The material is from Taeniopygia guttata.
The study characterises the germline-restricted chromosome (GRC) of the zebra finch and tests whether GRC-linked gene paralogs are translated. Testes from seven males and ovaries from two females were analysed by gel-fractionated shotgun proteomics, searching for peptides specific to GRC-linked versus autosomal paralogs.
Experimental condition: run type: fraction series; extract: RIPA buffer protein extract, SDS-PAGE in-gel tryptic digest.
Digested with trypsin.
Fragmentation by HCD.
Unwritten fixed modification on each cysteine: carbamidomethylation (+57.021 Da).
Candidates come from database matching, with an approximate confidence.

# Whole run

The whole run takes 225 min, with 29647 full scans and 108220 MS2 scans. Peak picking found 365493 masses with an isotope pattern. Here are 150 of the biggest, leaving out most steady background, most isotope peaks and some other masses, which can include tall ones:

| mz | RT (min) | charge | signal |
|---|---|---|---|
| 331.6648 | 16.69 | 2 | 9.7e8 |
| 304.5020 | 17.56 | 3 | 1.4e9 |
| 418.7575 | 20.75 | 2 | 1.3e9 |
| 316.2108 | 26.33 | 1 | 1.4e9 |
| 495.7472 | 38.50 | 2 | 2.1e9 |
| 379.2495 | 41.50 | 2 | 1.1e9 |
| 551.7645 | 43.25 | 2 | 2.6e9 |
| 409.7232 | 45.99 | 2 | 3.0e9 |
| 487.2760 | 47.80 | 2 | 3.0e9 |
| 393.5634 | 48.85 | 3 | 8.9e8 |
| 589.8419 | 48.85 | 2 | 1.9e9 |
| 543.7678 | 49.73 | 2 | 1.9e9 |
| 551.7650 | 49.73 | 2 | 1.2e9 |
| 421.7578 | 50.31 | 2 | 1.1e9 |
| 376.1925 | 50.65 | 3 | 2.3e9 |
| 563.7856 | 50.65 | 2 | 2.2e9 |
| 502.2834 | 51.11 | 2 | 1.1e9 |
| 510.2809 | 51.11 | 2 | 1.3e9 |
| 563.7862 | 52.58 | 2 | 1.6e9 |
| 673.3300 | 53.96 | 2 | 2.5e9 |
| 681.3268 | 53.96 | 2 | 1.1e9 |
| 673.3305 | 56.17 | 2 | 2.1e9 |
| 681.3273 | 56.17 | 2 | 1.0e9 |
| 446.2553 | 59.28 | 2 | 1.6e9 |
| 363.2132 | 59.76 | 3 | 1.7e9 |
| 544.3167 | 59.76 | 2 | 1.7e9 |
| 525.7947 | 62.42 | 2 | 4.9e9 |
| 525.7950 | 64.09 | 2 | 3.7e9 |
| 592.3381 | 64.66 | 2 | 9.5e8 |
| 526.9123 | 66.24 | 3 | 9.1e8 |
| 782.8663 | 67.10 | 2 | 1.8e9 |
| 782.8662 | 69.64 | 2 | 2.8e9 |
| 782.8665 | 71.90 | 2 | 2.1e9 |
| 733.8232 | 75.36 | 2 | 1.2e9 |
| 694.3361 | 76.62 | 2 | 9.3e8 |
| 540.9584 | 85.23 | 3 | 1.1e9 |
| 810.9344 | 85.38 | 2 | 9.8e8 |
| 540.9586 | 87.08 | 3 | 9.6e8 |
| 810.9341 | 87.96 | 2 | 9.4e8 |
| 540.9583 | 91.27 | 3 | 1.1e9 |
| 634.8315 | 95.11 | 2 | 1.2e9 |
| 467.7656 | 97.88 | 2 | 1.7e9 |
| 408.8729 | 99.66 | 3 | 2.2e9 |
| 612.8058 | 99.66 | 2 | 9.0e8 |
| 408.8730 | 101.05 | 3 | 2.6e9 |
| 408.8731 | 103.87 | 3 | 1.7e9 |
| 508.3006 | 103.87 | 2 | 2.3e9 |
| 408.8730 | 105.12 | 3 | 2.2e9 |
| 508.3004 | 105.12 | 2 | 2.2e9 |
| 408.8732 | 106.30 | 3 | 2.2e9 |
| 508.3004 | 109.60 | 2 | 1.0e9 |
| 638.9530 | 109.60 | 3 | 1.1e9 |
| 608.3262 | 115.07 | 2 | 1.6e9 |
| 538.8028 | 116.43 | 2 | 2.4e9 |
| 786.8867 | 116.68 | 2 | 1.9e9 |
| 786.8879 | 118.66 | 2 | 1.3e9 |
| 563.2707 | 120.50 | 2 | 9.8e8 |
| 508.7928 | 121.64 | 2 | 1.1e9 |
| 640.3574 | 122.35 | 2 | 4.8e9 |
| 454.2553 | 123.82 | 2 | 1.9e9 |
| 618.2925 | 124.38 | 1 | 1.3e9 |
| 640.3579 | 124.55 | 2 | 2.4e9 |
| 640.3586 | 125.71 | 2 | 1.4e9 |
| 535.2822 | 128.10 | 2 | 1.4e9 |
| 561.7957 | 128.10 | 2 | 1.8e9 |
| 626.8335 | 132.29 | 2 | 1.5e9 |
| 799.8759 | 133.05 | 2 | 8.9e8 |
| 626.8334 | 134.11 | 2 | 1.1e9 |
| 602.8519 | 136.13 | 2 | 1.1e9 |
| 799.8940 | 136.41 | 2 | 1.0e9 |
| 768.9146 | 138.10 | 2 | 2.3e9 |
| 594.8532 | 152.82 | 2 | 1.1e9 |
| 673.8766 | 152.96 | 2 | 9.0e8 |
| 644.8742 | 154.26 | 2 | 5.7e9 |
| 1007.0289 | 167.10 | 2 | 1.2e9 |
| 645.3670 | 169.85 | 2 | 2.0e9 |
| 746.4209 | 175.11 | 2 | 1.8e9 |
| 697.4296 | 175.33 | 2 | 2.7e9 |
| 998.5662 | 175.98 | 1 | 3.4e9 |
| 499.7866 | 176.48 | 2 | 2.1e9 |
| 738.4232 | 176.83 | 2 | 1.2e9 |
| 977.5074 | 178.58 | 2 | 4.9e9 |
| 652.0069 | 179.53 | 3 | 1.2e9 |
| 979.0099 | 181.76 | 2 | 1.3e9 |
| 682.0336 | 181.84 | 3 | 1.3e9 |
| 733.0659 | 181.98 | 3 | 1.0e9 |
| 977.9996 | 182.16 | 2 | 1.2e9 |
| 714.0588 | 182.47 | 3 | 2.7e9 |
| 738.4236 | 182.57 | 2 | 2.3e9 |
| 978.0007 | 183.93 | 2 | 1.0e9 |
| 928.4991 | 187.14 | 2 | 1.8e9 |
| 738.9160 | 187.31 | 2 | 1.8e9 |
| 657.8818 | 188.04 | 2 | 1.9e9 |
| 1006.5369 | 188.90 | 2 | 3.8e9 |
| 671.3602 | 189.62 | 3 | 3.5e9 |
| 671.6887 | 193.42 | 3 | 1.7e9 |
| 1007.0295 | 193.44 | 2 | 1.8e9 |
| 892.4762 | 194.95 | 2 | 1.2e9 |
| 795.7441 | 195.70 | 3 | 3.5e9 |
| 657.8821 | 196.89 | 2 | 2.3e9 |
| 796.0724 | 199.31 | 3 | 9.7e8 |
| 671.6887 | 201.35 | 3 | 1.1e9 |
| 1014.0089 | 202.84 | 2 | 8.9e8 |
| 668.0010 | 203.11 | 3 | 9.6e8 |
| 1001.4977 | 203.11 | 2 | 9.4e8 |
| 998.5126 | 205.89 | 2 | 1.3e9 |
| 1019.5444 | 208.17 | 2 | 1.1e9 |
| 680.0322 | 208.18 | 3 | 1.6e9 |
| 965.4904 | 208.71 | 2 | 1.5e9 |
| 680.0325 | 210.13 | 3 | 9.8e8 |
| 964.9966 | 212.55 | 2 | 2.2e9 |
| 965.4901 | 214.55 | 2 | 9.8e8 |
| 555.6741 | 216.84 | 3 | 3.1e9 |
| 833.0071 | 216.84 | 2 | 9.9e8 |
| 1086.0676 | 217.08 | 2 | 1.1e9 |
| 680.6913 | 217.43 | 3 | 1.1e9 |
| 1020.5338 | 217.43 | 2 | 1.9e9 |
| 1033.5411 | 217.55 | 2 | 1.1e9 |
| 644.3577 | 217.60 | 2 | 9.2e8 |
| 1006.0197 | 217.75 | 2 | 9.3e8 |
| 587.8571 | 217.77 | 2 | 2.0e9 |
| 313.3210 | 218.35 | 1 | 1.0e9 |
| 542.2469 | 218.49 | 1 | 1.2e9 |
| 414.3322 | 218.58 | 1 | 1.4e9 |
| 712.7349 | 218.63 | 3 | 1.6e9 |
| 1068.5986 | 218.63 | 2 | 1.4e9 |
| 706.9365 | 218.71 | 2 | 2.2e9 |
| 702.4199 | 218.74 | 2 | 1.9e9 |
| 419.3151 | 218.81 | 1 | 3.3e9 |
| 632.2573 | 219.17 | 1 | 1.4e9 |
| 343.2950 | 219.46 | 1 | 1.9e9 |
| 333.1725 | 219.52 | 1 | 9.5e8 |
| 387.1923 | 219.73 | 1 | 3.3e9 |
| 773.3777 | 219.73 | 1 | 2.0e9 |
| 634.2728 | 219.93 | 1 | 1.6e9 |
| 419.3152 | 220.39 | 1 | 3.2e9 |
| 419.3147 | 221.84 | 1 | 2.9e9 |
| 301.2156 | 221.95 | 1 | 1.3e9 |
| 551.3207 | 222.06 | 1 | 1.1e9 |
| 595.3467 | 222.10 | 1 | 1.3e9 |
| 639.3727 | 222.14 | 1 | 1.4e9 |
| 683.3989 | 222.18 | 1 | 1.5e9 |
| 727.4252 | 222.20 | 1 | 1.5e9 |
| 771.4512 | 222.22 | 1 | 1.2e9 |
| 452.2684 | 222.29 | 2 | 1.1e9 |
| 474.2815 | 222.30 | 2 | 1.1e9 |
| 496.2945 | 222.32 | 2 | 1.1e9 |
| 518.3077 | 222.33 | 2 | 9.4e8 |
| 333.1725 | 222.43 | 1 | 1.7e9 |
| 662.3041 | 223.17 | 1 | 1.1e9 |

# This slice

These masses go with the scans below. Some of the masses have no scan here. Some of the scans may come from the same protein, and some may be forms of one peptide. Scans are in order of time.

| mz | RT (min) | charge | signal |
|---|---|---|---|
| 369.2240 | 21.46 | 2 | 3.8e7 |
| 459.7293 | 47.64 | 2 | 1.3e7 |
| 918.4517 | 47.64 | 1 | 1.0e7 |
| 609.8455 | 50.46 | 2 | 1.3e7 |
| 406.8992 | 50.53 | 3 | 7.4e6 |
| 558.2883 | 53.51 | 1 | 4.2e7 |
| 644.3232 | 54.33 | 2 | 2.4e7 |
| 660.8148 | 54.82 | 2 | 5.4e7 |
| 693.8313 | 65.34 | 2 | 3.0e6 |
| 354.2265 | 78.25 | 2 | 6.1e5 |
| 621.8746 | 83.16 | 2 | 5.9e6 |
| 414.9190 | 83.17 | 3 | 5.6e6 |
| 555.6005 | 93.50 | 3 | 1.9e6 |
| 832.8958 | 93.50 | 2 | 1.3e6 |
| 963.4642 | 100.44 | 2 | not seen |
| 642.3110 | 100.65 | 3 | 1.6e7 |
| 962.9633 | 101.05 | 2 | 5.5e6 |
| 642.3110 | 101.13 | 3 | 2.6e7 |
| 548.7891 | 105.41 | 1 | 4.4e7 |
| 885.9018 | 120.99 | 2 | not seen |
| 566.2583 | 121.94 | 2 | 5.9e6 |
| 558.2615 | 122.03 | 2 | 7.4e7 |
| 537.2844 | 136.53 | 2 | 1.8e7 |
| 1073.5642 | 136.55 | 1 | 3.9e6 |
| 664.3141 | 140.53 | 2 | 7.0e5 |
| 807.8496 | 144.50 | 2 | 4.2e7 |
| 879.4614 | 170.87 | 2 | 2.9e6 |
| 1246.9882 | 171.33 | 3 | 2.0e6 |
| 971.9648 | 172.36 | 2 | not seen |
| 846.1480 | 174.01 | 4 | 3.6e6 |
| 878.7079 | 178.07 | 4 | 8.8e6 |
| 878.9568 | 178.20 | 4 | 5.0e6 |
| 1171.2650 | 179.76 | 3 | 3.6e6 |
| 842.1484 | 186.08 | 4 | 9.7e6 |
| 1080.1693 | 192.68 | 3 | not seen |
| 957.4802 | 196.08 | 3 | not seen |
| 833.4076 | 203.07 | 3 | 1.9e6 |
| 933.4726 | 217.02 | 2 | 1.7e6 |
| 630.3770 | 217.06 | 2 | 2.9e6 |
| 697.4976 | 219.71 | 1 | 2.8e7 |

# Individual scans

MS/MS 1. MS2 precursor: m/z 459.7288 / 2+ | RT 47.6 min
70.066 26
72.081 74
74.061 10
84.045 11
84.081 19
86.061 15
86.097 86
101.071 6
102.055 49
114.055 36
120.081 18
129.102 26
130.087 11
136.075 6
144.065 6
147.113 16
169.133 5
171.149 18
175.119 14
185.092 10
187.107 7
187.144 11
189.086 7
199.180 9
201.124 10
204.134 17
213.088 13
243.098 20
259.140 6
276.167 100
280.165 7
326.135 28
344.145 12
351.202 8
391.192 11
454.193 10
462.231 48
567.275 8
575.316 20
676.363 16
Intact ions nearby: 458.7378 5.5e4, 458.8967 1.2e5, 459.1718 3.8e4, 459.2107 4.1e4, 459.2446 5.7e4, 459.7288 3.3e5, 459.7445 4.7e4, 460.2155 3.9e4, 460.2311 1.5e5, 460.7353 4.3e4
Annotation:
175.119: y1 +R
276.167: y2 +T
391.192: y3 +D
462.231: y4 +A
575.316: y5 +I
676.363: y6 +T
114.055: b1 +[Acetyl]-A
243.098: b2 +E
344.145: b3 +T
259.140: y2-NH3
326.135: b3-H2O
86.061: a1
74.061: imm T
84.045: imm E-H2O
86.097: imm L/I
102.055: imm E
Peptide: [Acetyl]-AETIADTR
Confidence in the match: 0.99
Source protein: Putative sorting nexin 3 (B5FXY8)

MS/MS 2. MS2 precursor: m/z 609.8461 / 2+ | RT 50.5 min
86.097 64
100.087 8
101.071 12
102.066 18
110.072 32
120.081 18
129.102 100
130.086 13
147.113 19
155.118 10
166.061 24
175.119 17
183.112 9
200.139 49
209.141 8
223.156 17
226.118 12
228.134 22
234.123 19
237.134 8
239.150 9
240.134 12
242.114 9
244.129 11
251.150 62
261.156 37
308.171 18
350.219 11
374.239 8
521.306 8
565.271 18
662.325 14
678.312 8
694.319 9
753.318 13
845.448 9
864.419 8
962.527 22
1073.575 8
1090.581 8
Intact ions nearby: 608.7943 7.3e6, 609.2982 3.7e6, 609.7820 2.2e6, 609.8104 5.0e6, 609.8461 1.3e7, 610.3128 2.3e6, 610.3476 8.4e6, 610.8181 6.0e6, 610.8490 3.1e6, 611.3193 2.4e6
Annotation:
147.113: y1 +K
261.156: y2 +N
374.239: y3 +I
521.306: y4 +F
962.527: y8
1090.581: y9 +Q
845.448: b7
129.102: y1-H2O
130.086: y1-NH3
244.129: y2-NH3
239.150: b2-H2O
240.134: b2-NH3
86.097: imm L/I
101.071: imm Q
120.081: imm F
Peptide: KQALEQFINK
Confidence in the match: 0.99
Source protein: Putative sorting nexin 3 (B5FXY8)

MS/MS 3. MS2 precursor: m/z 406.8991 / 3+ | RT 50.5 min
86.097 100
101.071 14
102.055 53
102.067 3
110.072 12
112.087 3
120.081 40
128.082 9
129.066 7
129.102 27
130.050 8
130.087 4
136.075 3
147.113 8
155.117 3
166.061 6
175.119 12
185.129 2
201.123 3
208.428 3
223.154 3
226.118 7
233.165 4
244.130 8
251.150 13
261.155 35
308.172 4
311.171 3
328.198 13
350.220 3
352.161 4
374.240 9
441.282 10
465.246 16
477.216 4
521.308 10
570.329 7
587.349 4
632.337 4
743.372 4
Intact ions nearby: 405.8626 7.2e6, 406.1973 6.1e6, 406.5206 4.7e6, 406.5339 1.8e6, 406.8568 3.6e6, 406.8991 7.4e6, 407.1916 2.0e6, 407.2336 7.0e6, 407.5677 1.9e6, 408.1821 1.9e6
The same neutral mass as scan 2, at another charge and at about the same time. Shared peaks include scan 2's y1, y2, y3 and y4.
Annotation:
147.113: y1 +K
261.155: y2 +N
374.240: y3 +I
521.308: y4 +F
328.198: b3 +KQA
441.282: b4 +L
570.329: b5 +E
129.102: y1-H2O
130.087: y1-NH3
244.130: y2-NH3
632.337: y5-NH3
120.081: b2-H2O²⁺
311.171: b3-NH3
185.129: internal AL
86.097: imm L/I
101.071: imm Q
102.055: imm E
Peptide: KQALEQFINK
Confidence in the match: 0.99
Source protein: Putative sorting nexin 3 (B5FXY8)

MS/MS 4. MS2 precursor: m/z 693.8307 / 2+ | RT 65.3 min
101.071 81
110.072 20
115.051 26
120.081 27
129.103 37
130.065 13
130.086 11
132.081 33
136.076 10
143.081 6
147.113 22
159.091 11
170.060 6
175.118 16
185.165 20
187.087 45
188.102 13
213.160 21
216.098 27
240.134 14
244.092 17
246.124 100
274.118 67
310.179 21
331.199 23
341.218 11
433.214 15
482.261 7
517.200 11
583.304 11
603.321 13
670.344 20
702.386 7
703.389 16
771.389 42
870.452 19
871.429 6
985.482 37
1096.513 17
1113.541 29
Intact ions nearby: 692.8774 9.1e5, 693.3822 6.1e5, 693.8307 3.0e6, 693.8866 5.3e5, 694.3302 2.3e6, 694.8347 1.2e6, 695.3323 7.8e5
Annotation:
147.113: y1 +K
310.179: y2 +Y
482.261: y4 +TA
583.304: y5 +T
670.344: y6 +S
771.389: y7 +T
870.452: y8 +V
985.482: y9 +D
1113.541: y10 +Q
274.118: b2 +SW
517.200: b4 +QD
129.103: y1-H2O
130.086: y1-NH3
1096.513: y10-NH3
246.124: a2
216.098: internal QD-CO
244.092: internal QD
101.071: imm Q
136.076: imm Y
159.091: imm W
Peptide: SWQDVTSTTAYK
Confidence in the match: 0.99
Source protein: Tumor protein D52 (H0ZN26)

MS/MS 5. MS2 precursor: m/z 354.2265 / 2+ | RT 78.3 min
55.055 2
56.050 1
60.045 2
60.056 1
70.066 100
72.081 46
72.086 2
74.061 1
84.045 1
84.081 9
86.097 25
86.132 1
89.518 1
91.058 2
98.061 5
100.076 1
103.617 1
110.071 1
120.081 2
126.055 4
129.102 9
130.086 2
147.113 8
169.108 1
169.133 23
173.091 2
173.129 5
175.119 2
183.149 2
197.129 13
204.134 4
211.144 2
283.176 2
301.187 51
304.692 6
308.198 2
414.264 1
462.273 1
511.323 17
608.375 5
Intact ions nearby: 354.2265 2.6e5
Annotation:
147.113: y1 +K
204.134: y2 +G
301.187: y3 +P
511.323: y5 +PL
608.375: y6 +P
304.692: y6²⁺
197.129: b2 +VP
129.102: y1-H2O
130.086: y1-NH3
283.176: y3-H2O
169.133: a2
183.149: internal PL-CO
211.144: internal PL
308.198: internal PPL
462.273: internal PPLPG
70.066: imm P
72.081: imm V
84.081: imm K-NH3
86.097: imm L/I
Peptide: VPPLPGK
Confidence in the match: 0.99
Source protein: Putative sorting nexin 3 (B5FXY8)

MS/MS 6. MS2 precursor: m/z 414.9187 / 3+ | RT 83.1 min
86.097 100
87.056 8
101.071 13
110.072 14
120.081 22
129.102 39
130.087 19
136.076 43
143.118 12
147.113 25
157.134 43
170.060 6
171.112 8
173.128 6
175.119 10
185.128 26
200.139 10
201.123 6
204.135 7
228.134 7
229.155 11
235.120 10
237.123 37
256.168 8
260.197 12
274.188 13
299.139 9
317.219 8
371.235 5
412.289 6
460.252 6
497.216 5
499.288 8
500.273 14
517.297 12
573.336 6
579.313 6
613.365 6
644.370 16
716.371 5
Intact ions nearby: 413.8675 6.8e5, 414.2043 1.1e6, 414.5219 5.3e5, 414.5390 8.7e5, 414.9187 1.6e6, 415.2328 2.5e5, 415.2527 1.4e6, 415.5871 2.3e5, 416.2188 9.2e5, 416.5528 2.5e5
Annotation:
147.113: y1 +K
260.197: y2 +L
517.297: y4 +QE
412.289: b4
613.365: b6 +NS
129.102: y1-H2O
130.087: y1-NH3
499.288: y4-H2O
500.273: y4-NH3
86.097: imm L/I
87.056: imm N
101.071: imm Q
Peptide: KLGINSLQELK
Confidence in the match: 0.99
Source protein: Tumor protein D52 (H0ZN26)

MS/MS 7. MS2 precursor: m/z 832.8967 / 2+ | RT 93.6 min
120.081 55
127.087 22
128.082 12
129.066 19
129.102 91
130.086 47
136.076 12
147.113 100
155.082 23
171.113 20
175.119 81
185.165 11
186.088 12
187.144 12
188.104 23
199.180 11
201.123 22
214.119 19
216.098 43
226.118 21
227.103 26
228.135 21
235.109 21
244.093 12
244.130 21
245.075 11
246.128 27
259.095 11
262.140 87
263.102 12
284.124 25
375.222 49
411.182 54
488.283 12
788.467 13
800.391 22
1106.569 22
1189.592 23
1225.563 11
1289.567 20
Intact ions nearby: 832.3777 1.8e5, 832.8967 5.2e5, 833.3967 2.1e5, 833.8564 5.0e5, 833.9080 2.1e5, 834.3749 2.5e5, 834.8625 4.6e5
Annotation:
147.113: y1 +K
262.140: y2 +D
375.222: y3 +I
1106.569: y9
411.182: b3 +CLH
1289.567: b10
129.102: y1-H2O
130.086: y1-NH3
244.130: y2-H2O
1225.563: b10-CH4SO
246.128: a2
800.391: p-CH4SO²⁺
216.098: internal QD-CO
244.093: internal QD
245.075: internal DE
120.081: imm F
Peptide: CLHM[Oxidation]FLQDEVIDK as its M+1 isotope
Confidence in the match: 0.85
Competing matches: none of these (0.15)
Source protein: Putative sorting nexin 3 (B5FXY8)

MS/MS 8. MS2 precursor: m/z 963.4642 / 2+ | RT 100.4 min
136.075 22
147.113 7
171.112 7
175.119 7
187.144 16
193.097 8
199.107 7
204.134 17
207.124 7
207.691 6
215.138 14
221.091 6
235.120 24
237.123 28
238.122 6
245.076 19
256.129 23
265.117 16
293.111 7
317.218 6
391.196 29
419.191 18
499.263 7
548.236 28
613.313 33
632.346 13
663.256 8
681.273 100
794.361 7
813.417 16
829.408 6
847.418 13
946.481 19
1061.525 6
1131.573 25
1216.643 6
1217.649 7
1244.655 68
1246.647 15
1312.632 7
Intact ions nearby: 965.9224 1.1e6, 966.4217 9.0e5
Annotation:
681.273: y6
794.361: y7 +L
1312.632: y12
215.138: b2 +TL
499.263: b4 +FH
613.313: b5 +N
847.418: b7 +PH
946.481: b8 +V
1131.573: b10 +NA
1244.655: b11 +L
245.076: y2-H2O
663.256: y6-H2O
829.408: b7-H2O
187.144: a2
171.112: internal PT-CO
193.097: internal GY-CO
199.107: internal PT
207.124: internal PH-CO
221.091: internal GY
235.120: internal PH
256.129: internal PTG
265.117: internal YE-CO
293.111: internal YE
419.191: internal PTGY
548.236: internal PTGYE
136.075: imm Y
Peptide: TLFHNPHVNALPTGYED as its M+1 isotope
Confidence in the match: 0.90
Source protein: Cytochrome c oxidase subunit (B5G2I5)

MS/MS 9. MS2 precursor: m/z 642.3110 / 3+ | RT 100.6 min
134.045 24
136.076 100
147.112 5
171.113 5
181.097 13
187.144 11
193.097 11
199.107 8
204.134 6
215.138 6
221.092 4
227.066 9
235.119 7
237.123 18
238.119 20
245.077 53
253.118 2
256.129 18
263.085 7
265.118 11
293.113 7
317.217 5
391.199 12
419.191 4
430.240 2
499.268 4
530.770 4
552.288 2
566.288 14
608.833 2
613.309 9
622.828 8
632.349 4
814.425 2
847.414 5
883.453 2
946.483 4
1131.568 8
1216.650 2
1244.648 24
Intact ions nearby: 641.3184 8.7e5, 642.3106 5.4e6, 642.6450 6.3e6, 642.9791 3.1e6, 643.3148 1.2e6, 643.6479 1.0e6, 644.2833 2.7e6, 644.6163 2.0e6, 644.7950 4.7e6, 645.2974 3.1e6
Annotation:
134.045: y1 +D
263.085: y2 +E
215.138: b2 +TL
499.268: b4 +FH
613.309: b5 +N
847.414: b7 +PH
946.483: b8 +V
530.770: b9²⁺ +N
1131.568: b10 +A
566.288: b10²⁺
1244.648: b11 +L
622.828: b11²⁺
245.077: y2-H2O
187.144: a2
1216.650: a11
171.113: internal PT-CO
181.097: internal PT-H2O
193.097: internal GY-CO
199.107: internal PT
221.092: internal GY
235.119: internal PH
238.119: internal PTG-H2O
256.129: internal PTG
265.118: internal YE-CO
293.113: internal YE
419.191: internal PTGY
632.349: internal PHVNAL
136.076: imm Y
Peptide: TLFHNPHVNALPTGYED
Confidence in the match: 0.99
Source protein: Cytochrome c oxidase subunit (B5G2I5)

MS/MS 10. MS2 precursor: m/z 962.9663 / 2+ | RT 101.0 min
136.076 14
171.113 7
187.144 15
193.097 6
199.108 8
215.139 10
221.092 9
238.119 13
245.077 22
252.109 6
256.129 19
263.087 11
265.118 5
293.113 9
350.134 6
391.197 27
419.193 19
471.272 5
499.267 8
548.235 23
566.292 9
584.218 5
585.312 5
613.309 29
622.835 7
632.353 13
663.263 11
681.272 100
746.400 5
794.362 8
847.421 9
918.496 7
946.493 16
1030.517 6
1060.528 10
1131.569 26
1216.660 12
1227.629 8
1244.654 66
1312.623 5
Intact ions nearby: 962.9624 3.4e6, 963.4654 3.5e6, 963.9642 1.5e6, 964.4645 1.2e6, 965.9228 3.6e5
Same neutral mass as scan 9, in a different charge state and at about the same time. Recurring here: scan 9's b5, b7, b8, b10, b10²⁺, b11, b11²⁺ and y2.
Annotation:
263.087: y2 +ED
584.218: y5 +TGY
681.272: y6 +P
794.362: y7 +L
1312.623: y12
215.139: b2 +TL
499.267: b4 +FH
613.309: b5 +N
847.421: b7 +PH
946.493: b8 +V
1060.528: b9 +N
1131.569: b10 +A
566.292: b10²⁺
1244.654: b11 +L
622.835: b11²⁺
245.077: y2-H2O
663.263: y6-H2O
1227.629: b11-NH3
187.144: a2
471.272: a4
585.312: a5
918.496: a8
1216.660: a11
171.113: internal PT-CO
193.097: internal GY-CO
199.108: internal PT
221.092: internal GY
238.119: internal PTG-H2O
252.109: internal HN
256.129: internal PTG
265.118: internal YE-CO
293.113: internal YE
350.134: internal GYE
419.193: internal PTGY
548.235: internal PTGYE
632.353: internal PHVNAL
136.076: imm Y
Peptide: TLFHNPHVNALPTGYED
Confidence in the match: 0.99
Source protein: Cytochrome c oxidase subunit (B5G2I5)

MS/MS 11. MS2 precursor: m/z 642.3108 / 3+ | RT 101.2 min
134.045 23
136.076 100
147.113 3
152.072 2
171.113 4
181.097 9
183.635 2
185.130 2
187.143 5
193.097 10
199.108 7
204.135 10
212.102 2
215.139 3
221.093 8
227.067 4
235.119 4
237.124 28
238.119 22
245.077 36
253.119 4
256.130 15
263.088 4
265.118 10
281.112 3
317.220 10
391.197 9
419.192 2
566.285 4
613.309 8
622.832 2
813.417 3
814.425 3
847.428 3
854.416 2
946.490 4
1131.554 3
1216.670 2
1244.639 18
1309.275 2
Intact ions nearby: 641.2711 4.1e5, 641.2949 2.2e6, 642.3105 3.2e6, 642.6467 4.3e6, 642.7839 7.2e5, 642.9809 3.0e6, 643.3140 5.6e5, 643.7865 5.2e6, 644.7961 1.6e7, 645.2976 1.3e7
Same precursor as scan 9. Shared peaks include scan 9's b2, b5, b7, b8, b10²⁺, b11²⁺, y1 and y2.
Annotation:
134.045: y1 +D
263.088: y2 +E
215.139: b2 +TL
613.309: b5 +FHN
847.428: b7 +PH
946.490: b8 +V
566.285: b10²⁺ +NA
622.832: b11²⁺ +L
245.077: y2-H2O
187.143: a2
171.113: internal PT-CO
181.097: internal PT-H2O
185.130: internal AL
193.097: internal GY-CO
199.108: internal PT
212.102: internal NP
221.093: internal GY
235.119: internal PH
238.119: internal PTG-H2O
256.130: internal PTG
419.192: internal PTGY
136.076: imm Y
Peptide: TLFHNPHVNALPTGYED
Confidence in the match: 0.99
Source protein: Cytochrome c oxidase subunit (B5G2I5)

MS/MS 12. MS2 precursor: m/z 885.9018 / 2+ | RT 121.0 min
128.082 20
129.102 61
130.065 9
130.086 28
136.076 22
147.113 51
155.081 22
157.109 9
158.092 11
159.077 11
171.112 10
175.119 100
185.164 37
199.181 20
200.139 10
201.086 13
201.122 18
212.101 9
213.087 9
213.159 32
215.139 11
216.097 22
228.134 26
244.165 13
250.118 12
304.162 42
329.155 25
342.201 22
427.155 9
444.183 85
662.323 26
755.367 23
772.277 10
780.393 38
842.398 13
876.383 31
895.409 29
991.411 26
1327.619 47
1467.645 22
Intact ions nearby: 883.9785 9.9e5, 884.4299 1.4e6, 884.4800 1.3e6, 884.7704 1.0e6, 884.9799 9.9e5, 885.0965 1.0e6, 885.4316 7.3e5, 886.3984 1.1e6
Annotation:
175.119: y1 +R
304.162: y2 +E
780.393: y6
895.409: y7 +D
1327.619: y11
329.155: b3 +RGD
444.183: b4 +D
876.383: b8
991.411: b9 +D
1467.645: b13
157.109: y1-H2O
158.092: y1-NH3
427.155: b4-NH3
171.112: internal GI
Peptide: RGDDGIFDDSFIEER
Confidence in the match: 0.90
Source protein: Putative sorting nexin 3 (B5FXY8)

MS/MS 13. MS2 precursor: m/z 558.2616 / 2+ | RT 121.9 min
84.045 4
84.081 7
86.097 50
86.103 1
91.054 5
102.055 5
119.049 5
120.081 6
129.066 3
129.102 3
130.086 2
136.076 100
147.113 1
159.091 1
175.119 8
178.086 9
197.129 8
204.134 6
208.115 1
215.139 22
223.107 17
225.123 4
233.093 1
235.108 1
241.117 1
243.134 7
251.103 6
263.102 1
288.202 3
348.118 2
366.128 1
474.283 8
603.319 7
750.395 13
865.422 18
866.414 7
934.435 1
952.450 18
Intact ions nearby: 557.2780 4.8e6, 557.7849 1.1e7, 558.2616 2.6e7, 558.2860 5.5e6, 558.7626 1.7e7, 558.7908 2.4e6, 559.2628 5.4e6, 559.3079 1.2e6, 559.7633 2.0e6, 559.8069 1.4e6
Annotation:
175.119: y1 +R
288.202: y2 +L
474.283: y3 +W
603.319: y4 +E
750.395: y5 +F
865.422: y6 +D
952.450: y7 +S
251.103: b2 +YS
366.128: b3 +D
934.435: y7-H2O
233.093: b2-H2O
348.118: b3-H2O
223.107: a2
235.108: internal DF-CO
263.102: internal DF
84.045: imm E-H2O
86.097: imm L/I
102.055: imm E
120.081: imm F
136.076: imm Y
159.091: imm W
Peptide: YSDFEWLR
Confidence in the match: 0.99
Source protein: Putative sorting nexin 3 (B5FXY8)

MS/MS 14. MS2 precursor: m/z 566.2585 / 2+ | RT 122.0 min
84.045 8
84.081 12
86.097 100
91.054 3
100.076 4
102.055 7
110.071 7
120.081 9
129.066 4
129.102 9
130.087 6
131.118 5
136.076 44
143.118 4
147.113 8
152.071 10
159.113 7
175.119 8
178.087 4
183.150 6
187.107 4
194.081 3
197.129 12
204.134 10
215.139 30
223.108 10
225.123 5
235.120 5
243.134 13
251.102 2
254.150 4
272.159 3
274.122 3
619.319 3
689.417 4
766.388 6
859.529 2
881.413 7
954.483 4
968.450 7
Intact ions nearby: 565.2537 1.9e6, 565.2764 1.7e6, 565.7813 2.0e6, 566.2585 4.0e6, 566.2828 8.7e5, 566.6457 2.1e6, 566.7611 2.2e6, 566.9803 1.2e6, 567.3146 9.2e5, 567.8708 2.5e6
Against scan 13, the neutral mass is about 15.99 Da heavier. Recurring here: that scan's b2 and y1. Moved by the same mass: that scan's y4 to 619.319, y5 to 766.388, y6 to 881.413, y7 to 968.450.
Annotation:
175.119: y1 +R
619.319: y4 +EW[Oxidation]L
766.388: y5 +F
881.413: y6 +D
968.450: y7 +S
251.102: b2 +YS
223.108: a2
84.045: imm E-H2O
86.097: imm L/I
102.055: imm E
120.081: imm F
136.076: imm Y
Peptide: YSDFEW[Oxidation]LR
Confidence in the match: 0.70
Competing matches: none of these (0.30)
Source protein: Putative sorting nexin 3 (B5FXY8), if the peptide is right

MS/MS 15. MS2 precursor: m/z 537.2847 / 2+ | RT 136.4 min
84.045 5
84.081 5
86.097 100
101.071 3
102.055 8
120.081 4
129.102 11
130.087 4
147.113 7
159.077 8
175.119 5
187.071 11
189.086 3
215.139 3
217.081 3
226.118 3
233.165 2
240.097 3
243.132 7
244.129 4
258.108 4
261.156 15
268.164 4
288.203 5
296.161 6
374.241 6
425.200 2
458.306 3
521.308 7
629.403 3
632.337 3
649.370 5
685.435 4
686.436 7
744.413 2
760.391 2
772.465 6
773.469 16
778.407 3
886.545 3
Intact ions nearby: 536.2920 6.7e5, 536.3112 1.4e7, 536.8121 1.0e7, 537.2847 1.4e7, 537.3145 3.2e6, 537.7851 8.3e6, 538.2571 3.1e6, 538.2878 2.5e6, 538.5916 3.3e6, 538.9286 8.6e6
Compared with scan 3, the neutral mass is about 145.12 Da lighter. The peaks in common include that scan's y1, y2, y3 and y4. Moved by the same mass: that scan's b4 to 296.161 (b3 here), b5 to 425.200 (b4 here).
Annotation:
147.113: y1 +K
261.156: y2 +N
374.241: y3 +I
521.308: y4 +F
649.370: y5 +Q
778.407: y6 +E
296.161: b3 +[Gln->pyro-Glu]-QAL
425.200: b4 +E
129.102: y1-H2O
130.087: y1-NH3
244.129: y2-NH3
632.337: y5-NH3
760.391: y6-H2O
84.045: a1
268.164: a3
215.139: internal LE-CO
240.097: internal EQ-H2O
243.132: internal LE
258.108: internal EQ
84.081: imm K-NH3
86.097: imm L/I
101.071: imm Q
102.055: imm E
120.081: imm F
Peptide: [Gln->pyro-Glu]-QALEQFINK
Confidence in the match: 0.99
Source protein: Putative sorting nexin 3 (B5FXY8)

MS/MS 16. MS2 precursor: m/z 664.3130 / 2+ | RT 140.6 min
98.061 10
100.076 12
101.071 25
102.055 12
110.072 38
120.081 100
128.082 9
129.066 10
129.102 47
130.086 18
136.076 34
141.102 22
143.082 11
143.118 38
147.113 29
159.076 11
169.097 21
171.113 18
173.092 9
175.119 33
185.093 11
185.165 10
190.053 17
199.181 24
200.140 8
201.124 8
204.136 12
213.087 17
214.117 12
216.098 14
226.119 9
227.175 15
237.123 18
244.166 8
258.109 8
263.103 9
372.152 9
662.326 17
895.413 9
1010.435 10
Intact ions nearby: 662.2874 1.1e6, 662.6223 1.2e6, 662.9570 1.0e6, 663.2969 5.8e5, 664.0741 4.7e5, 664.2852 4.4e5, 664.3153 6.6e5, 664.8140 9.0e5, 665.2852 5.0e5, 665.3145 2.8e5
Annotation:
175.119: y1 +R
1010.435: y8
171.113: b2 +GI
895.413: b8
143.118: a2
102.055: imm E
120.081: imm F
Peptide: GIFDDSFIEER
Confidence in the match: 0.60
Competing matches: none of these (0.40)
Source protein: Putative sorting nexin 3 (B5FXY8), if the peptide is right

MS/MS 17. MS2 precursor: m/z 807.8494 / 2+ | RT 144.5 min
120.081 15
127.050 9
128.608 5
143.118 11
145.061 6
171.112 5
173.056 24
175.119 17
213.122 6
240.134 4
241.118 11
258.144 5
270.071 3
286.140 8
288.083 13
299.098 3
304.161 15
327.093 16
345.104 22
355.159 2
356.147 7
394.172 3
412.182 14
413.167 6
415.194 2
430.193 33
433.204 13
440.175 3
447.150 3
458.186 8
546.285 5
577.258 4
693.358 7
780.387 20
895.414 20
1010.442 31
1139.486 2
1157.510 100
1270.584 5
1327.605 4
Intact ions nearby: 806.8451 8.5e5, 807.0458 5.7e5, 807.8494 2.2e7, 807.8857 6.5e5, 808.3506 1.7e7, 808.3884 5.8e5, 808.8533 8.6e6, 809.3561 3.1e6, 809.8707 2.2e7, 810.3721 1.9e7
Relative to scan 12, the neutral mass is about 156.10 Da lighter. The peaks in common include scan 12's y1, y2, y6, y7 and y11. Shifted by that mass: scan 12's b3 to 173.056 (b2 here), b4 to 288.083 (b3 here).
Annotation:
175.119: y1 +R
304.161: y2 +E
433.204: y3 +E
546.285: y4 +I
693.358: y5 +F
780.387: y6 +S
895.414: y7 +D
1010.442: y8 +D
1157.510: y9 +F
1270.584: y10 +I
1327.605: y11 +G
173.056: b2 +GD
288.083: b3 +D
345.104: b4 +G
458.186: b5 +I
415.194: y3-H2O
270.071: b3-H2O
327.093: b4-H2O
440.175: b5-H2O
145.061: a2
430.193: a5
143.118: internal GI-CO
171.112: internal GI
286.140: internal DGI
120.081: imm F
Peptide: GDDGIFDDSFIEER
Confidence in the match: 0.99
Source protein: Putative sorting nexin 3 (B5FXY8)

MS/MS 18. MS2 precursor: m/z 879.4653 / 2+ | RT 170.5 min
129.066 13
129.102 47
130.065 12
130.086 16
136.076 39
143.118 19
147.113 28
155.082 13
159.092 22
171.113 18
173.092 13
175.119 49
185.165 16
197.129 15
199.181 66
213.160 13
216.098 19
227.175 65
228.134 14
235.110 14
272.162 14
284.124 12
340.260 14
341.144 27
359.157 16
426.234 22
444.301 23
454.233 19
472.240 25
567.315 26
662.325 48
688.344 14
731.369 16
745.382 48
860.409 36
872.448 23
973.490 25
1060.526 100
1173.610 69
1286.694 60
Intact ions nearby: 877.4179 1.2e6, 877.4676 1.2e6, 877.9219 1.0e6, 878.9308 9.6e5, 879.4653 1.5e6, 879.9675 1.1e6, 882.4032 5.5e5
Annotation:
175.119: y1 +R
745.382: y7
860.409: y8 +D
973.490: y9 +I
1060.526: y10 +S
1173.610: y11 +L
1286.694: y12 +L
359.157: b4
472.240: b5 +I
284.124: b3-H2O
341.144: b4-H2O
454.233: b5-H2O
567.315: b6-H2O
173.092: a2
143.118: internal GI-CO
171.113: internal GI
185.165: internal IV-CO
199.181: internal IL-CO
213.160: internal IV
227.175: internal IL
272.162: internal TGI
340.260: internal ILL
Peptide: EATGILLSIDGEDGIVR
Confidence in the match: 0.99
Source protein: Transcription elongation factor SPT5 (A0A674HHN9)

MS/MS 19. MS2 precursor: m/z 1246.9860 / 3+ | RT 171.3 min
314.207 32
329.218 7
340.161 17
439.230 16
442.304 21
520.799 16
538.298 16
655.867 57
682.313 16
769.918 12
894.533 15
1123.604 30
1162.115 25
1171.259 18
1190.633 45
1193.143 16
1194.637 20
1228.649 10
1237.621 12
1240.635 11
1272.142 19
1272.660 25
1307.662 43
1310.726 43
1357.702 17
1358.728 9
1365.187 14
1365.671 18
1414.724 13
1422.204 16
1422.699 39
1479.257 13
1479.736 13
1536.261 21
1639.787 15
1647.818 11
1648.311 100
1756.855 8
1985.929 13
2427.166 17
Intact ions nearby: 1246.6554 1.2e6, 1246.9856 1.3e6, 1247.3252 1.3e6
Annotation:
1479.736: y28²⁺
1756.855: y33²⁺
314.207: b3 +LIS
442.304: b4 +K
894.533: b8
1123.604: b10 +ND
1194.637: b11 +A
1357.702: b12 +Y
1414.724: b13 +G
2427.166: b22
1647.818: b31²⁺
329.218: internal ISK
340.161: internal PQN
682.313: internal PQNLND
Peptide: LISKPQNLNDAYGPPSNFLEIDVGNP[Oxidation]QTVGVGRGR
Confidence in the match: 0.10
Competing matches: LISKPQNLNDAYGP[Oxidation]PSNFLEIDVGNPQTVGVGRGR (0.10); LISKPQNLNDAYGPP[Oxidation]SNFLEIDVGNPQTVGVGRGR (0.10); none of these (0.70)
The peaks do not settle the modification site.
Source protein: Putative sorting nexin 3 (B5FXY8), if the peptide is right

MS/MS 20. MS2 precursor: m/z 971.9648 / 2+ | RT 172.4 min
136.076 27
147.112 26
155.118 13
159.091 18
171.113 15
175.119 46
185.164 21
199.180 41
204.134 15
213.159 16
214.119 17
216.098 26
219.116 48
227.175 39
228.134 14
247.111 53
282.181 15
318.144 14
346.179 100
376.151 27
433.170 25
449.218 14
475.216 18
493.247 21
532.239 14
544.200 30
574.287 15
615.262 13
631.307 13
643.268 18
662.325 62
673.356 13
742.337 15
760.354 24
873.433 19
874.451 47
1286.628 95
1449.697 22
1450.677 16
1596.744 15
Annotation:
147.112: y1 +K
874.451: y8
1286.628: y11 +PWE
1449.697: y12 +Y
1596.744: y13 +F
247.111: b2 +M[Oxidation]V
346.179: b3 +V
493.247: b4 +F
282.181: b3-CH4SO
219.116: a2
615.262: internal PTSAEE
136.076: imm Y
159.091: imm W
Peptide: M[Oxidation]VVFYPWEPTSAEELK as its M+1 isotope
Confidence in the match: 0.85
Competing matches: none of these (0.15)
Source protein: Beta-mannosidase (MANBA, H0YZQ4)

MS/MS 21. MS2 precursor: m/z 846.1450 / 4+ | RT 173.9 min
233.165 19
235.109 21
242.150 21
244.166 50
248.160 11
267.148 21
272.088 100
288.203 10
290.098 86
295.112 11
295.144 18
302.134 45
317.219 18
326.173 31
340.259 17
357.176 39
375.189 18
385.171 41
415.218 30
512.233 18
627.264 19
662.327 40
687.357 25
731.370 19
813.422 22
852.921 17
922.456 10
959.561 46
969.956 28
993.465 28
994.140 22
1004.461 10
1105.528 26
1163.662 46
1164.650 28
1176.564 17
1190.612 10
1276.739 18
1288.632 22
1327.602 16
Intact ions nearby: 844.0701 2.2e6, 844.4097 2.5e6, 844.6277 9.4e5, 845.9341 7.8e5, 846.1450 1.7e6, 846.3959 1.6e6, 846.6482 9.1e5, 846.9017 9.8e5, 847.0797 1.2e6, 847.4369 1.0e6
Annotation:
852.921: y14²⁺
969.956: y16²⁺ +SM[Oxidation]
1105.528: y19²⁺ +ATV
1176.564: y21²⁺ +AA
993.465: y27³⁺
290.098: b3 +SDS
272.088: b3-H2O
385.171: b4-H2O
302.134: internal AET
415.218: internal AETL
512.233: internal PEVGE
627.264: internal PEVGED
Peptide: SDSIPEVGEDAAATVSM[Oxidation]AETLSEEERDELRK as its M+1 isotope
Confidence in the match: 0.60
Competing matches: none of these (0.40)
Source protein: Tumor protein D52 (H0ZN26), if the peptide is right

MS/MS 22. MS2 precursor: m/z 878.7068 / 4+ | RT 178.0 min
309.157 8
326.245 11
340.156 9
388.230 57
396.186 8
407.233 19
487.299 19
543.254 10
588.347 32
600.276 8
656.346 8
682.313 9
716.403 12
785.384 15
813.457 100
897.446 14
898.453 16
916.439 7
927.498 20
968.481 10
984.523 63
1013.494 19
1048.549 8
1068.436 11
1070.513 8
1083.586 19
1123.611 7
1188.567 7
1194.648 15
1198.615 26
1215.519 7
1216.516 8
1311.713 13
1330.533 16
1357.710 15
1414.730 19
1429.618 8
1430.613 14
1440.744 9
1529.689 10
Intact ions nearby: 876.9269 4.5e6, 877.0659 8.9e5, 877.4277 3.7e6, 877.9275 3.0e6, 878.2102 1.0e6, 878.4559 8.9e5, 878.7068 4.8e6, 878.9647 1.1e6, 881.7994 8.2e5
Annotation:
388.230: y4
487.299: y5 +V
588.347: y6 +T
716.403: y7 +Q
813.457: y8 +P
407.233: y8²⁺
927.498: y9 +N
984.523: y10 +G
1083.586: y11 +V
1198.615: y12 +D
1311.713: y13 +I
1440.744: y14 +E
1048.549: y20²⁺
1123.611: b10
1194.648: b11 +A
1357.710: b12 +Y
1414.730: b13 +G
396.186: internal PPSN
543.254: internal PPSNF
682.313: internal PQNLND
Peptide: LISKPQNLNDAYGPPSNFLEIDVGNPQTVGVGR as its M+2 isotope
Confidence in the match: 0.85
Competing matches: none of these (0.15)
Source protein: Putative sorting nexin 3 (B5FXY8)

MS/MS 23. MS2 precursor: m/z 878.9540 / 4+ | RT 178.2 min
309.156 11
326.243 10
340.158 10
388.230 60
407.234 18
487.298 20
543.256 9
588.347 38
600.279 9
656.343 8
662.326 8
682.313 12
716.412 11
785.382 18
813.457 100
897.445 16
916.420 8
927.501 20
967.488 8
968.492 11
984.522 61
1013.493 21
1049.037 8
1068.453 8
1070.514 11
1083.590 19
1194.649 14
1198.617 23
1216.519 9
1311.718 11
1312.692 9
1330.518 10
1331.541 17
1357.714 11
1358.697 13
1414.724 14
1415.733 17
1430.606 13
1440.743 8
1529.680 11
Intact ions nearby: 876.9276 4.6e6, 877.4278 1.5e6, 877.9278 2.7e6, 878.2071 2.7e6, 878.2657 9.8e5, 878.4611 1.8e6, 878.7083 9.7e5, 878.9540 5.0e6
Annotation:
388.230: y4
487.298: y5 +V
588.347: y6 +T
716.412: y7 +Q
813.457: y8 +P
407.234: y8²⁺
927.501: y9 +N
984.522: y10 +G
1083.590: y11 +V
1198.617: y12 +D
1440.743: y14 +EI
1049.037: y20²⁺
1194.649: b11
1357.714: b12 +Y
1414.724: b13 +G
967.488: y10-NH3
897.445: b17-NH3²⁺
682.313: internal PQNLND
968.492: y10-NH3 isotope
1415.733: b13 isotope
Peptide: LISKPQNLNDAYGPPSN[Deamidated]FLEIDVGNPQTVGVGR as its M+2 isotope
Confidence in the match: 0.80
Competing matches: LISKPQNLNDAYGPPSNFLEIDVGNPQTVGVGR as its M+3 isotope (0.10)
Either deamidation, or the instrument picked a heavier isotope.
Source protein: Putative sorting nexin 3 (B5FXY8)

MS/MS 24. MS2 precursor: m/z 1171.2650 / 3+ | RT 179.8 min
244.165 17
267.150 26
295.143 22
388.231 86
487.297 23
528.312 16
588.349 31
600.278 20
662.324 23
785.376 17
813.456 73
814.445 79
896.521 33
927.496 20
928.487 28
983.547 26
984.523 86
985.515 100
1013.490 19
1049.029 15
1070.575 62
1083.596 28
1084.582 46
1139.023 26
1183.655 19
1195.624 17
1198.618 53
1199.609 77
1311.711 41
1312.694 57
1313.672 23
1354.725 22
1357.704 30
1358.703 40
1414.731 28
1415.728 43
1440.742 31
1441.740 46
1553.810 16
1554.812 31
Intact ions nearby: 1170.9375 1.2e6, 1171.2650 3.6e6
Annotation:
388.231: y4
487.297: y5 +V
588.349: y6 +T
813.456: y8 +PQ
927.496: y9 +N
984.523: y10 +G
1083.596: y11 +V
1198.618: y12 +D
1311.711: y13 +I
1440.742: y14 +E
1553.810: y15 +L
1195.624: b11
1358.703: b12 +Y
1415.728: b13 +G
1441.740: y14 isotope
1554.812: y15 isotope
Peptide: LISKPQNLN[Deamidated]DAYGPPSNFLEIDVGNPQTVGVGR as its M+1 isotope
Confidence in the match: 0.25
Competing matches: LISKPQNLNDAYGPPSN[Deamidated]FLEIDVGNPQTVGVGR as its M+1 isotope (0.20); LISKPQNLNDAYGPPSNFLEIDVGN[Deamidated]PQTVGVGR as its M+1 isotope (0.20); LISKPQN[Deamidated]LNDAYGPPSNFLEIDVGNPQTVGVGR as its M+1 isotope (0.15); none of these (0.20)
Source protein: Putative sorting nexin 3 (B5FXY8), if the peptide is right

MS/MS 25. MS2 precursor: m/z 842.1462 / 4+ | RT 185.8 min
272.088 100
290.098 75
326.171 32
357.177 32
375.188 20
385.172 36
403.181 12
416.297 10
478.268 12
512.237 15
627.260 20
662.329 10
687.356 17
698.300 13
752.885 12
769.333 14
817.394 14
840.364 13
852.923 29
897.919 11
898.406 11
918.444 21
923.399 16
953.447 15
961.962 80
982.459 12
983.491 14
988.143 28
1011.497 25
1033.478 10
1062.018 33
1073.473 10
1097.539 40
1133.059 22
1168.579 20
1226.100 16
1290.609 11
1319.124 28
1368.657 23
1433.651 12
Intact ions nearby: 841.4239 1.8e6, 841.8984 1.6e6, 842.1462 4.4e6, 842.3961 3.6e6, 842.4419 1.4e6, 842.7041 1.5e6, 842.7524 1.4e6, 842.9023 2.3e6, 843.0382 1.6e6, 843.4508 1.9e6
Annotation:
416.297: y3 +LRK
752.885: y12²⁺
817.394: y13²⁺ +E
852.923: y14²⁺ +A
918.444: y15²⁺ +M
961.962: y16²⁺ +S
1011.497: y17²⁺ +V
1062.018: y18²⁺ +T
1097.539: y19²⁺ +A
1133.059: y20²⁺ +A
1168.579: y21²⁺ +A
1226.100: y22²⁺ +D
1319.124: y24²⁺ +GE
1368.657: y25²⁺ +V
988.143: y27³⁺ +PE
290.098: b3 +SDS
403.181: b4 +I
953.447: y16-NH3²⁺
272.088: b3-H2O
385.172: b4-H2O
375.188: a4
326.171: internal PEV
512.237: internal PEVGE
627.260: internal PEVGED
Peptide: SDSIPEVGEDAAATVSMAETLSEEERDELRK as its M+1 isotope
Confidence in the match: 0.99
Source protein: Tumor protein D52 (H0ZN26)

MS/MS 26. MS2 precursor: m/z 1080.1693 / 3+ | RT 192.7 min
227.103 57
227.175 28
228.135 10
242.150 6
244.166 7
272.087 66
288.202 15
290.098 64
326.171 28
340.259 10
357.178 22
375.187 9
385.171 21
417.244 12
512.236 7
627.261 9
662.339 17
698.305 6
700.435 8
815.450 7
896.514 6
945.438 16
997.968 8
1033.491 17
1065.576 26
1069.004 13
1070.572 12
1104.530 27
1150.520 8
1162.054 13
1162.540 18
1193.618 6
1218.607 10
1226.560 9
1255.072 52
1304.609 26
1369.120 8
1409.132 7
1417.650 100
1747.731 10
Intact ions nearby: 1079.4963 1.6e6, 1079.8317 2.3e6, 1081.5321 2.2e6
Annotation:
288.202: y2 +LR
417.244: y3 +E
1162.540: y9
997.968: y17²⁺
1033.491: y18²⁺ +A
1069.004: y19²⁺ +A
1104.530: y20²⁺ +A
1162.054: y21²⁺ +D
1226.560: y22²⁺ +E
1255.072: y23²⁺ +G
1304.609: y24²⁺ +V
1369.120: y25²⁺ +E
1417.650: y26²⁺ +P
290.098: b3 +SDS
1409.132: y26-NH3²⁺
272.087: b3-H2O
385.171: b4-H2O
227.103: internal PE
326.171: internal PEV
512.236: internal PEVGE
627.261: internal PEVGED
Peptide: SDSIPEVGEDAAATVSMAETLSEEERDELR as its M+2 isotope
Confidence in the match: 0.90
Source protein: Tumor protein D52 (H0ZN26)

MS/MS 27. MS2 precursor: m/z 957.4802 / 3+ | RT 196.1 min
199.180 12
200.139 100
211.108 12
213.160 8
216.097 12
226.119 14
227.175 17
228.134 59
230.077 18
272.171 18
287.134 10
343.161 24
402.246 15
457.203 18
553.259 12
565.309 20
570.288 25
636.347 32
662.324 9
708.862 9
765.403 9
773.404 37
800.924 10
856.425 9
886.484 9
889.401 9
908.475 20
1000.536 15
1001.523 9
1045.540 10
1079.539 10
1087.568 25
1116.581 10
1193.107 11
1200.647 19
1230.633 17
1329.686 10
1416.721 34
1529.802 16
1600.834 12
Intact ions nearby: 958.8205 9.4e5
Annotation:
1045.540: y9
1116.581: y10 +A
1230.633: y11 +N
889.401: b9
Peptide: EGTDTSQGIPQLVSNINACQVIAEAVR
Confidence in the match: 0.60
Competing matches: none of these (0.40)
Source protein: T-complex protein 1 subunit eta (CCT7, A0A674GL02), if the peptide is right

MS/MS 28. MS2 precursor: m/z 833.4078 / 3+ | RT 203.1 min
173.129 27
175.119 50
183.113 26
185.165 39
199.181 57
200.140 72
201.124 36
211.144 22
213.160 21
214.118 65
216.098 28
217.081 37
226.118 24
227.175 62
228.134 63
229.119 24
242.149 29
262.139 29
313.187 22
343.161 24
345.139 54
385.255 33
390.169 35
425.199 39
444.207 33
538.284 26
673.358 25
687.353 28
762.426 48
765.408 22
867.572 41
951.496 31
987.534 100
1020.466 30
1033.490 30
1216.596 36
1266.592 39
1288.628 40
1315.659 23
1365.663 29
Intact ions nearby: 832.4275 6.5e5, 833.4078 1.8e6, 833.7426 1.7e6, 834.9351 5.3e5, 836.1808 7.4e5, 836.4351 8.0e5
Annotation:
262.139: y2 +DK
425.199: y3 +Y
538.284: y4 +L
765.408: y6 +NI
951.496: y7 +W
1266.592: y10 +DAE
1365.663: y11 +V
214.118: b2 +VN
1020.466: b9
313.187: internal QAI
444.207: internal NTVE
Peptide: VNTVEDYQAIVDAEWNILYDK
Confidence in the match: 0.90
Source protein: T-complex protein 1 subunit eta (CCT7, A0A674GL02)

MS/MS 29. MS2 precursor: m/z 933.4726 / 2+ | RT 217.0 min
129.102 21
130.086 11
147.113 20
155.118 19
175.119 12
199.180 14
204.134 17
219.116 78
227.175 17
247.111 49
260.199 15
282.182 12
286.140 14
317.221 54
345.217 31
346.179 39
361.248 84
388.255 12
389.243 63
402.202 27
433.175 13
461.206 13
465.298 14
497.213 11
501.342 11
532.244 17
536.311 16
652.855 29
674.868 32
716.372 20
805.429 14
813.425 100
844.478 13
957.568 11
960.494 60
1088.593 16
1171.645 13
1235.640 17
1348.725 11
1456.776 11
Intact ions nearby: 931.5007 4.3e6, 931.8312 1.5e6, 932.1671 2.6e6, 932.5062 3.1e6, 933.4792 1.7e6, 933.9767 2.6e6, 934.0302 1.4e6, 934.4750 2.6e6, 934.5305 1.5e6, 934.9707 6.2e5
Annotation:
147.113: y1 +K
260.199: y2 +L
388.255: y3 +Q
501.342: y4 +L
844.478: y7 +DDL
957.568: y8 +L
1088.593: y9 +M
1235.640: y10 +M[Oxidation]
247.111: b2 +M[Oxidation]V
346.179: b3 +V
461.206: b4 +D
532.244: b5 +A
129.102: y1-H2O
130.086: y1-NH3
1171.645: y10-CH4SO
1456.776: y13-CH4SO
282.182: b3-CH4SO
219.116: a2
286.140: internal VDA
433.175: internal DAVM[Oxidation]
Peptide: M[Oxidation]VVDAVM[Oxidation]MLDDLLQLK
Confidence in the match: 0.95
Source protein: T-complex protein 1 subunit eta (CCT7, A0A674GL02)

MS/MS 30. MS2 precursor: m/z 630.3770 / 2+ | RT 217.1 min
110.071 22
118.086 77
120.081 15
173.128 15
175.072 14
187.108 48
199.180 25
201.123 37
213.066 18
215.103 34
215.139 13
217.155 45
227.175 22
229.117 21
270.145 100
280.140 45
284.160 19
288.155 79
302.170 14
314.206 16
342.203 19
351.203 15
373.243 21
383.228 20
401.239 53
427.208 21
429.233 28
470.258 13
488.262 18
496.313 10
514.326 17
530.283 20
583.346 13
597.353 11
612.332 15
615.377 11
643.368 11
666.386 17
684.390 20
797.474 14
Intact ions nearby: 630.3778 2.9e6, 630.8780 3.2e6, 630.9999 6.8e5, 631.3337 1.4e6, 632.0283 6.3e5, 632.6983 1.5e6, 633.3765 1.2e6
Annotation:
118.086: y1 +V
217.155: y2 +V
175.072: b2 +SS
288.155: b3 +L
401.239: b4 +I
514.326: b5 +L
615.377: b6 +T
270.145: b3-H2O
383.228: b4-H2O
496.313: b5-H2O
597.353: b6-H2O
684.390: b7-H2O
797.474: b8-H2O
373.243: a4
173.128: internal SL-CO
187.108: internal DV-CO
199.180: internal LI-CO
201.123: internal SL
215.103: internal DV
215.139: internal LT
227.175: internal LI
229.117: internal LD
284.160: internal LTS-H2O
302.170: internal LTS
314.206: internal SLI
342.203: internal LLD
429.233: internal SLLD
Peptide: SSLILTSLLDVV
Confidence in the match: 0.99
Source protein: Beta-mannosidase (MANBA, H0YZQ4)

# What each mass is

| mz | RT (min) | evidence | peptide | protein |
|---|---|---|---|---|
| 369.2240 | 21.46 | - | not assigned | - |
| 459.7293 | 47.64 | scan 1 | [Acetyl]-AETIADTR | Putative sorting nexin 3 (B5FXY8) |
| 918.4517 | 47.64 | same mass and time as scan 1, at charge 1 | [Acetyl]-AETIADTR | Putative sorting nexin 3 (B5FXY8) |
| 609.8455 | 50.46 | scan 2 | KQALEQFINK | Putative sorting nexin 3 (B5FXY8) |
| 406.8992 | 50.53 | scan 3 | KQALEQFINK | Putative sorting nexin 3 (B5FXY8) |
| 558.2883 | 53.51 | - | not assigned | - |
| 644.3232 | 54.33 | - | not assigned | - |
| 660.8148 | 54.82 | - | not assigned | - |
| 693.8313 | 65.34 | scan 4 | SWQDVTSTTAYK | Tumor protein D52 (H0ZN26) |
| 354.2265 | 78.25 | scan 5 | VPPLPGK | Putative sorting nexin 3 (B5FXY8) |
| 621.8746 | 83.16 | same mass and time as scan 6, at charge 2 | KLGINSLQELK | Tumor protein D52 (H0ZN26) |
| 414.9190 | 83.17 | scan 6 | KLGINSLQELK | Tumor protein D52 (H0ZN26) |
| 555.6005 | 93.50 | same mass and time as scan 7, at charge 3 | CLHM[Oxidation]FLQDEVIDK as its M+1 isotope | Putative sorting nexin 3 (B5FXY8) |
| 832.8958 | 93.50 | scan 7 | CLHM[Oxidation]FLQDEVIDK as its M+1 isotope | Putative sorting nexin 3 (B5FXY8) |
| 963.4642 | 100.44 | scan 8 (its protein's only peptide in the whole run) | TLFHNPHVNALPTGYED as its M+1 isotope | Cytochrome c oxidase subunit (B5G2I5) (rests on one peptide) |
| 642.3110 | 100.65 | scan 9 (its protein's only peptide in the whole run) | TLFHNPHVNALPTGYED | Cytochrome c oxidase subunit (B5G2I5) (rests on one peptide) |
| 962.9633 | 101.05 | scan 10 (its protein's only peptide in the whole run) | TLFHNPHVNALPTGYED | Cytochrome c oxidase subunit (B5G2I5) (rests on one peptide) |
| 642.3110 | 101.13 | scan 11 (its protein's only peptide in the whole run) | TLFHNPHVNALPTGYED | Cytochrome c oxidase subunit (B5G2I5) (rests on one peptide) |
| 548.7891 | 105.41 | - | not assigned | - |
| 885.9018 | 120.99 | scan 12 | RGDDGIFDDSFIEER | Putative sorting nexin 3 (B5FXY8) |
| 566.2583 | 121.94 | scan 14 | YSDFEW[Oxidation]LR (uncertain) | Putative sorting nexin 3 (B5FXY8), if the peptide is right |
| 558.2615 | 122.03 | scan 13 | YSDFEWLR | Putative sorting nexin 3 (B5FXY8) |
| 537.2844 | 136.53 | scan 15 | [Gln->pyro-Glu]-QALEQFINK | Putative sorting nexin 3 (B5FXY8) |
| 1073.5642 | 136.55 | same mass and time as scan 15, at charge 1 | [Gln->pyro-Glu]-QALEQFINK | Putative sorting nexin 3 (B5FXY8) |
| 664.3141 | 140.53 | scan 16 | GIFDDSFIEER (uncertain) | Putative sorting nexin 3 (B5FXY8), if the peptide is right |
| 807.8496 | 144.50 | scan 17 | GDDGIFDDSFIEER | Putative sorting nexin 3 (B5FXY8) |
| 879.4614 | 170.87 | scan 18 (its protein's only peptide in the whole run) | EATGILLSIDGEDGIVR | Transcription elongation factor SPT5 (A0A674HHN9) (rests on one peptide) |
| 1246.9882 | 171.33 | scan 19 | LISKPQNLNDAYGPPSNFLEIDVGNP[Oxidation]QTVGVGRGR (only a guess) | Putative sorting nexin 3 (B5FXY8), if the peptide is right |
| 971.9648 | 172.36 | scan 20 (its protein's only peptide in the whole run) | M[Oxidation]VVFYPWEPTSAEELK as its M+1 isotope | MANBA (rests on one peptide) |
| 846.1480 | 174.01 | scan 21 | SDSIPEVGEDAAATVSM[Oxidation]AETLSEEERDELRK as its M+1 isotope (uncertain) | Tumor protein D52 (H0ZN26), if the peptide is right |
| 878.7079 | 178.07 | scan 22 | LISKPQNLNDAYGPPSNFLEIDVGNPQTVGVGR as its M+2 isotope | Putative sorting nexin 3 (B5FXY8) |
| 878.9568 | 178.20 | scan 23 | LISKPQNLNDAYGPPSN[Deamidated]FLEIDVGNPQTVGVGR as its M+2 isotope (uncertain) | Putative sorting nexin 3 (B5FXY8) |
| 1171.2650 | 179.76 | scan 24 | LISKPQNLN[Deamidated]DAYGPPSNFLEIDVGNPQTVGVGR as its M+1 isotope (only a guess) | Putative sorting nexin 3 (B5FXY8), if the peptide is right |
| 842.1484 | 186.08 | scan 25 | SDSIPEVGEDAAATVSMAETLSEEERDELRK as its M+1 isotope | Tumor protein D52 (H0ZN26) |
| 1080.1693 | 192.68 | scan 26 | SDSIPEVGEDAAATVSMAETLSEEERDELR as its M+2 isotope | Tumor protein D52 (H0ZN26) |
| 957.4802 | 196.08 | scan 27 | EGTDTSQGIPQLVSNINACQVIAEAVR (uncertain) | CCT7, if the peptide is right |
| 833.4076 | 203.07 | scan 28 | VNTVEDYQAIVDAEWNILYDK | CCT7 |
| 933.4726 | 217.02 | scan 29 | M[Oxidation]VVDAVM[Oxidation]MLDDLLQLK | CCT7 |
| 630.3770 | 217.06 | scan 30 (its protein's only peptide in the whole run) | SSLILTSLLDVV | MANBA (rests on one peptide) |
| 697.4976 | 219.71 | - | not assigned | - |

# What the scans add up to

- Scans 1, 2, 3, 5, 7, 12, 13, 15, 17, 22 and 23: 9 peptides of Putative sorting nexin 3 (B5FXY8). These scans cover residues 2-9, 11-43, 71-78, 89-95, 104-128 and 140-152 of its 159 residues. Scans 14, 16, 19 and 24 may belong here too.
- Scans 4, 6, 25 and 26: 4 peptides of Tumor protein D52 (H0ZN26). These scans cover residues 13-43, 72-82 and 88-99 of its 177 residues. Scan 21 may belong here too.
- Scans 20 and 30: 2 peptides of Beta-mannosidase (MANBA, H0YZQ4). These scans cover residues 854-881 of its 881 residues.
- Scans 28 and 29: 2 peptides of T-complex protein 1 subunit eta (CCT7, A0A674GL02). These scans cover residues 178-193 and 257-277 of its 544 residues. Scan 27 may belong here too.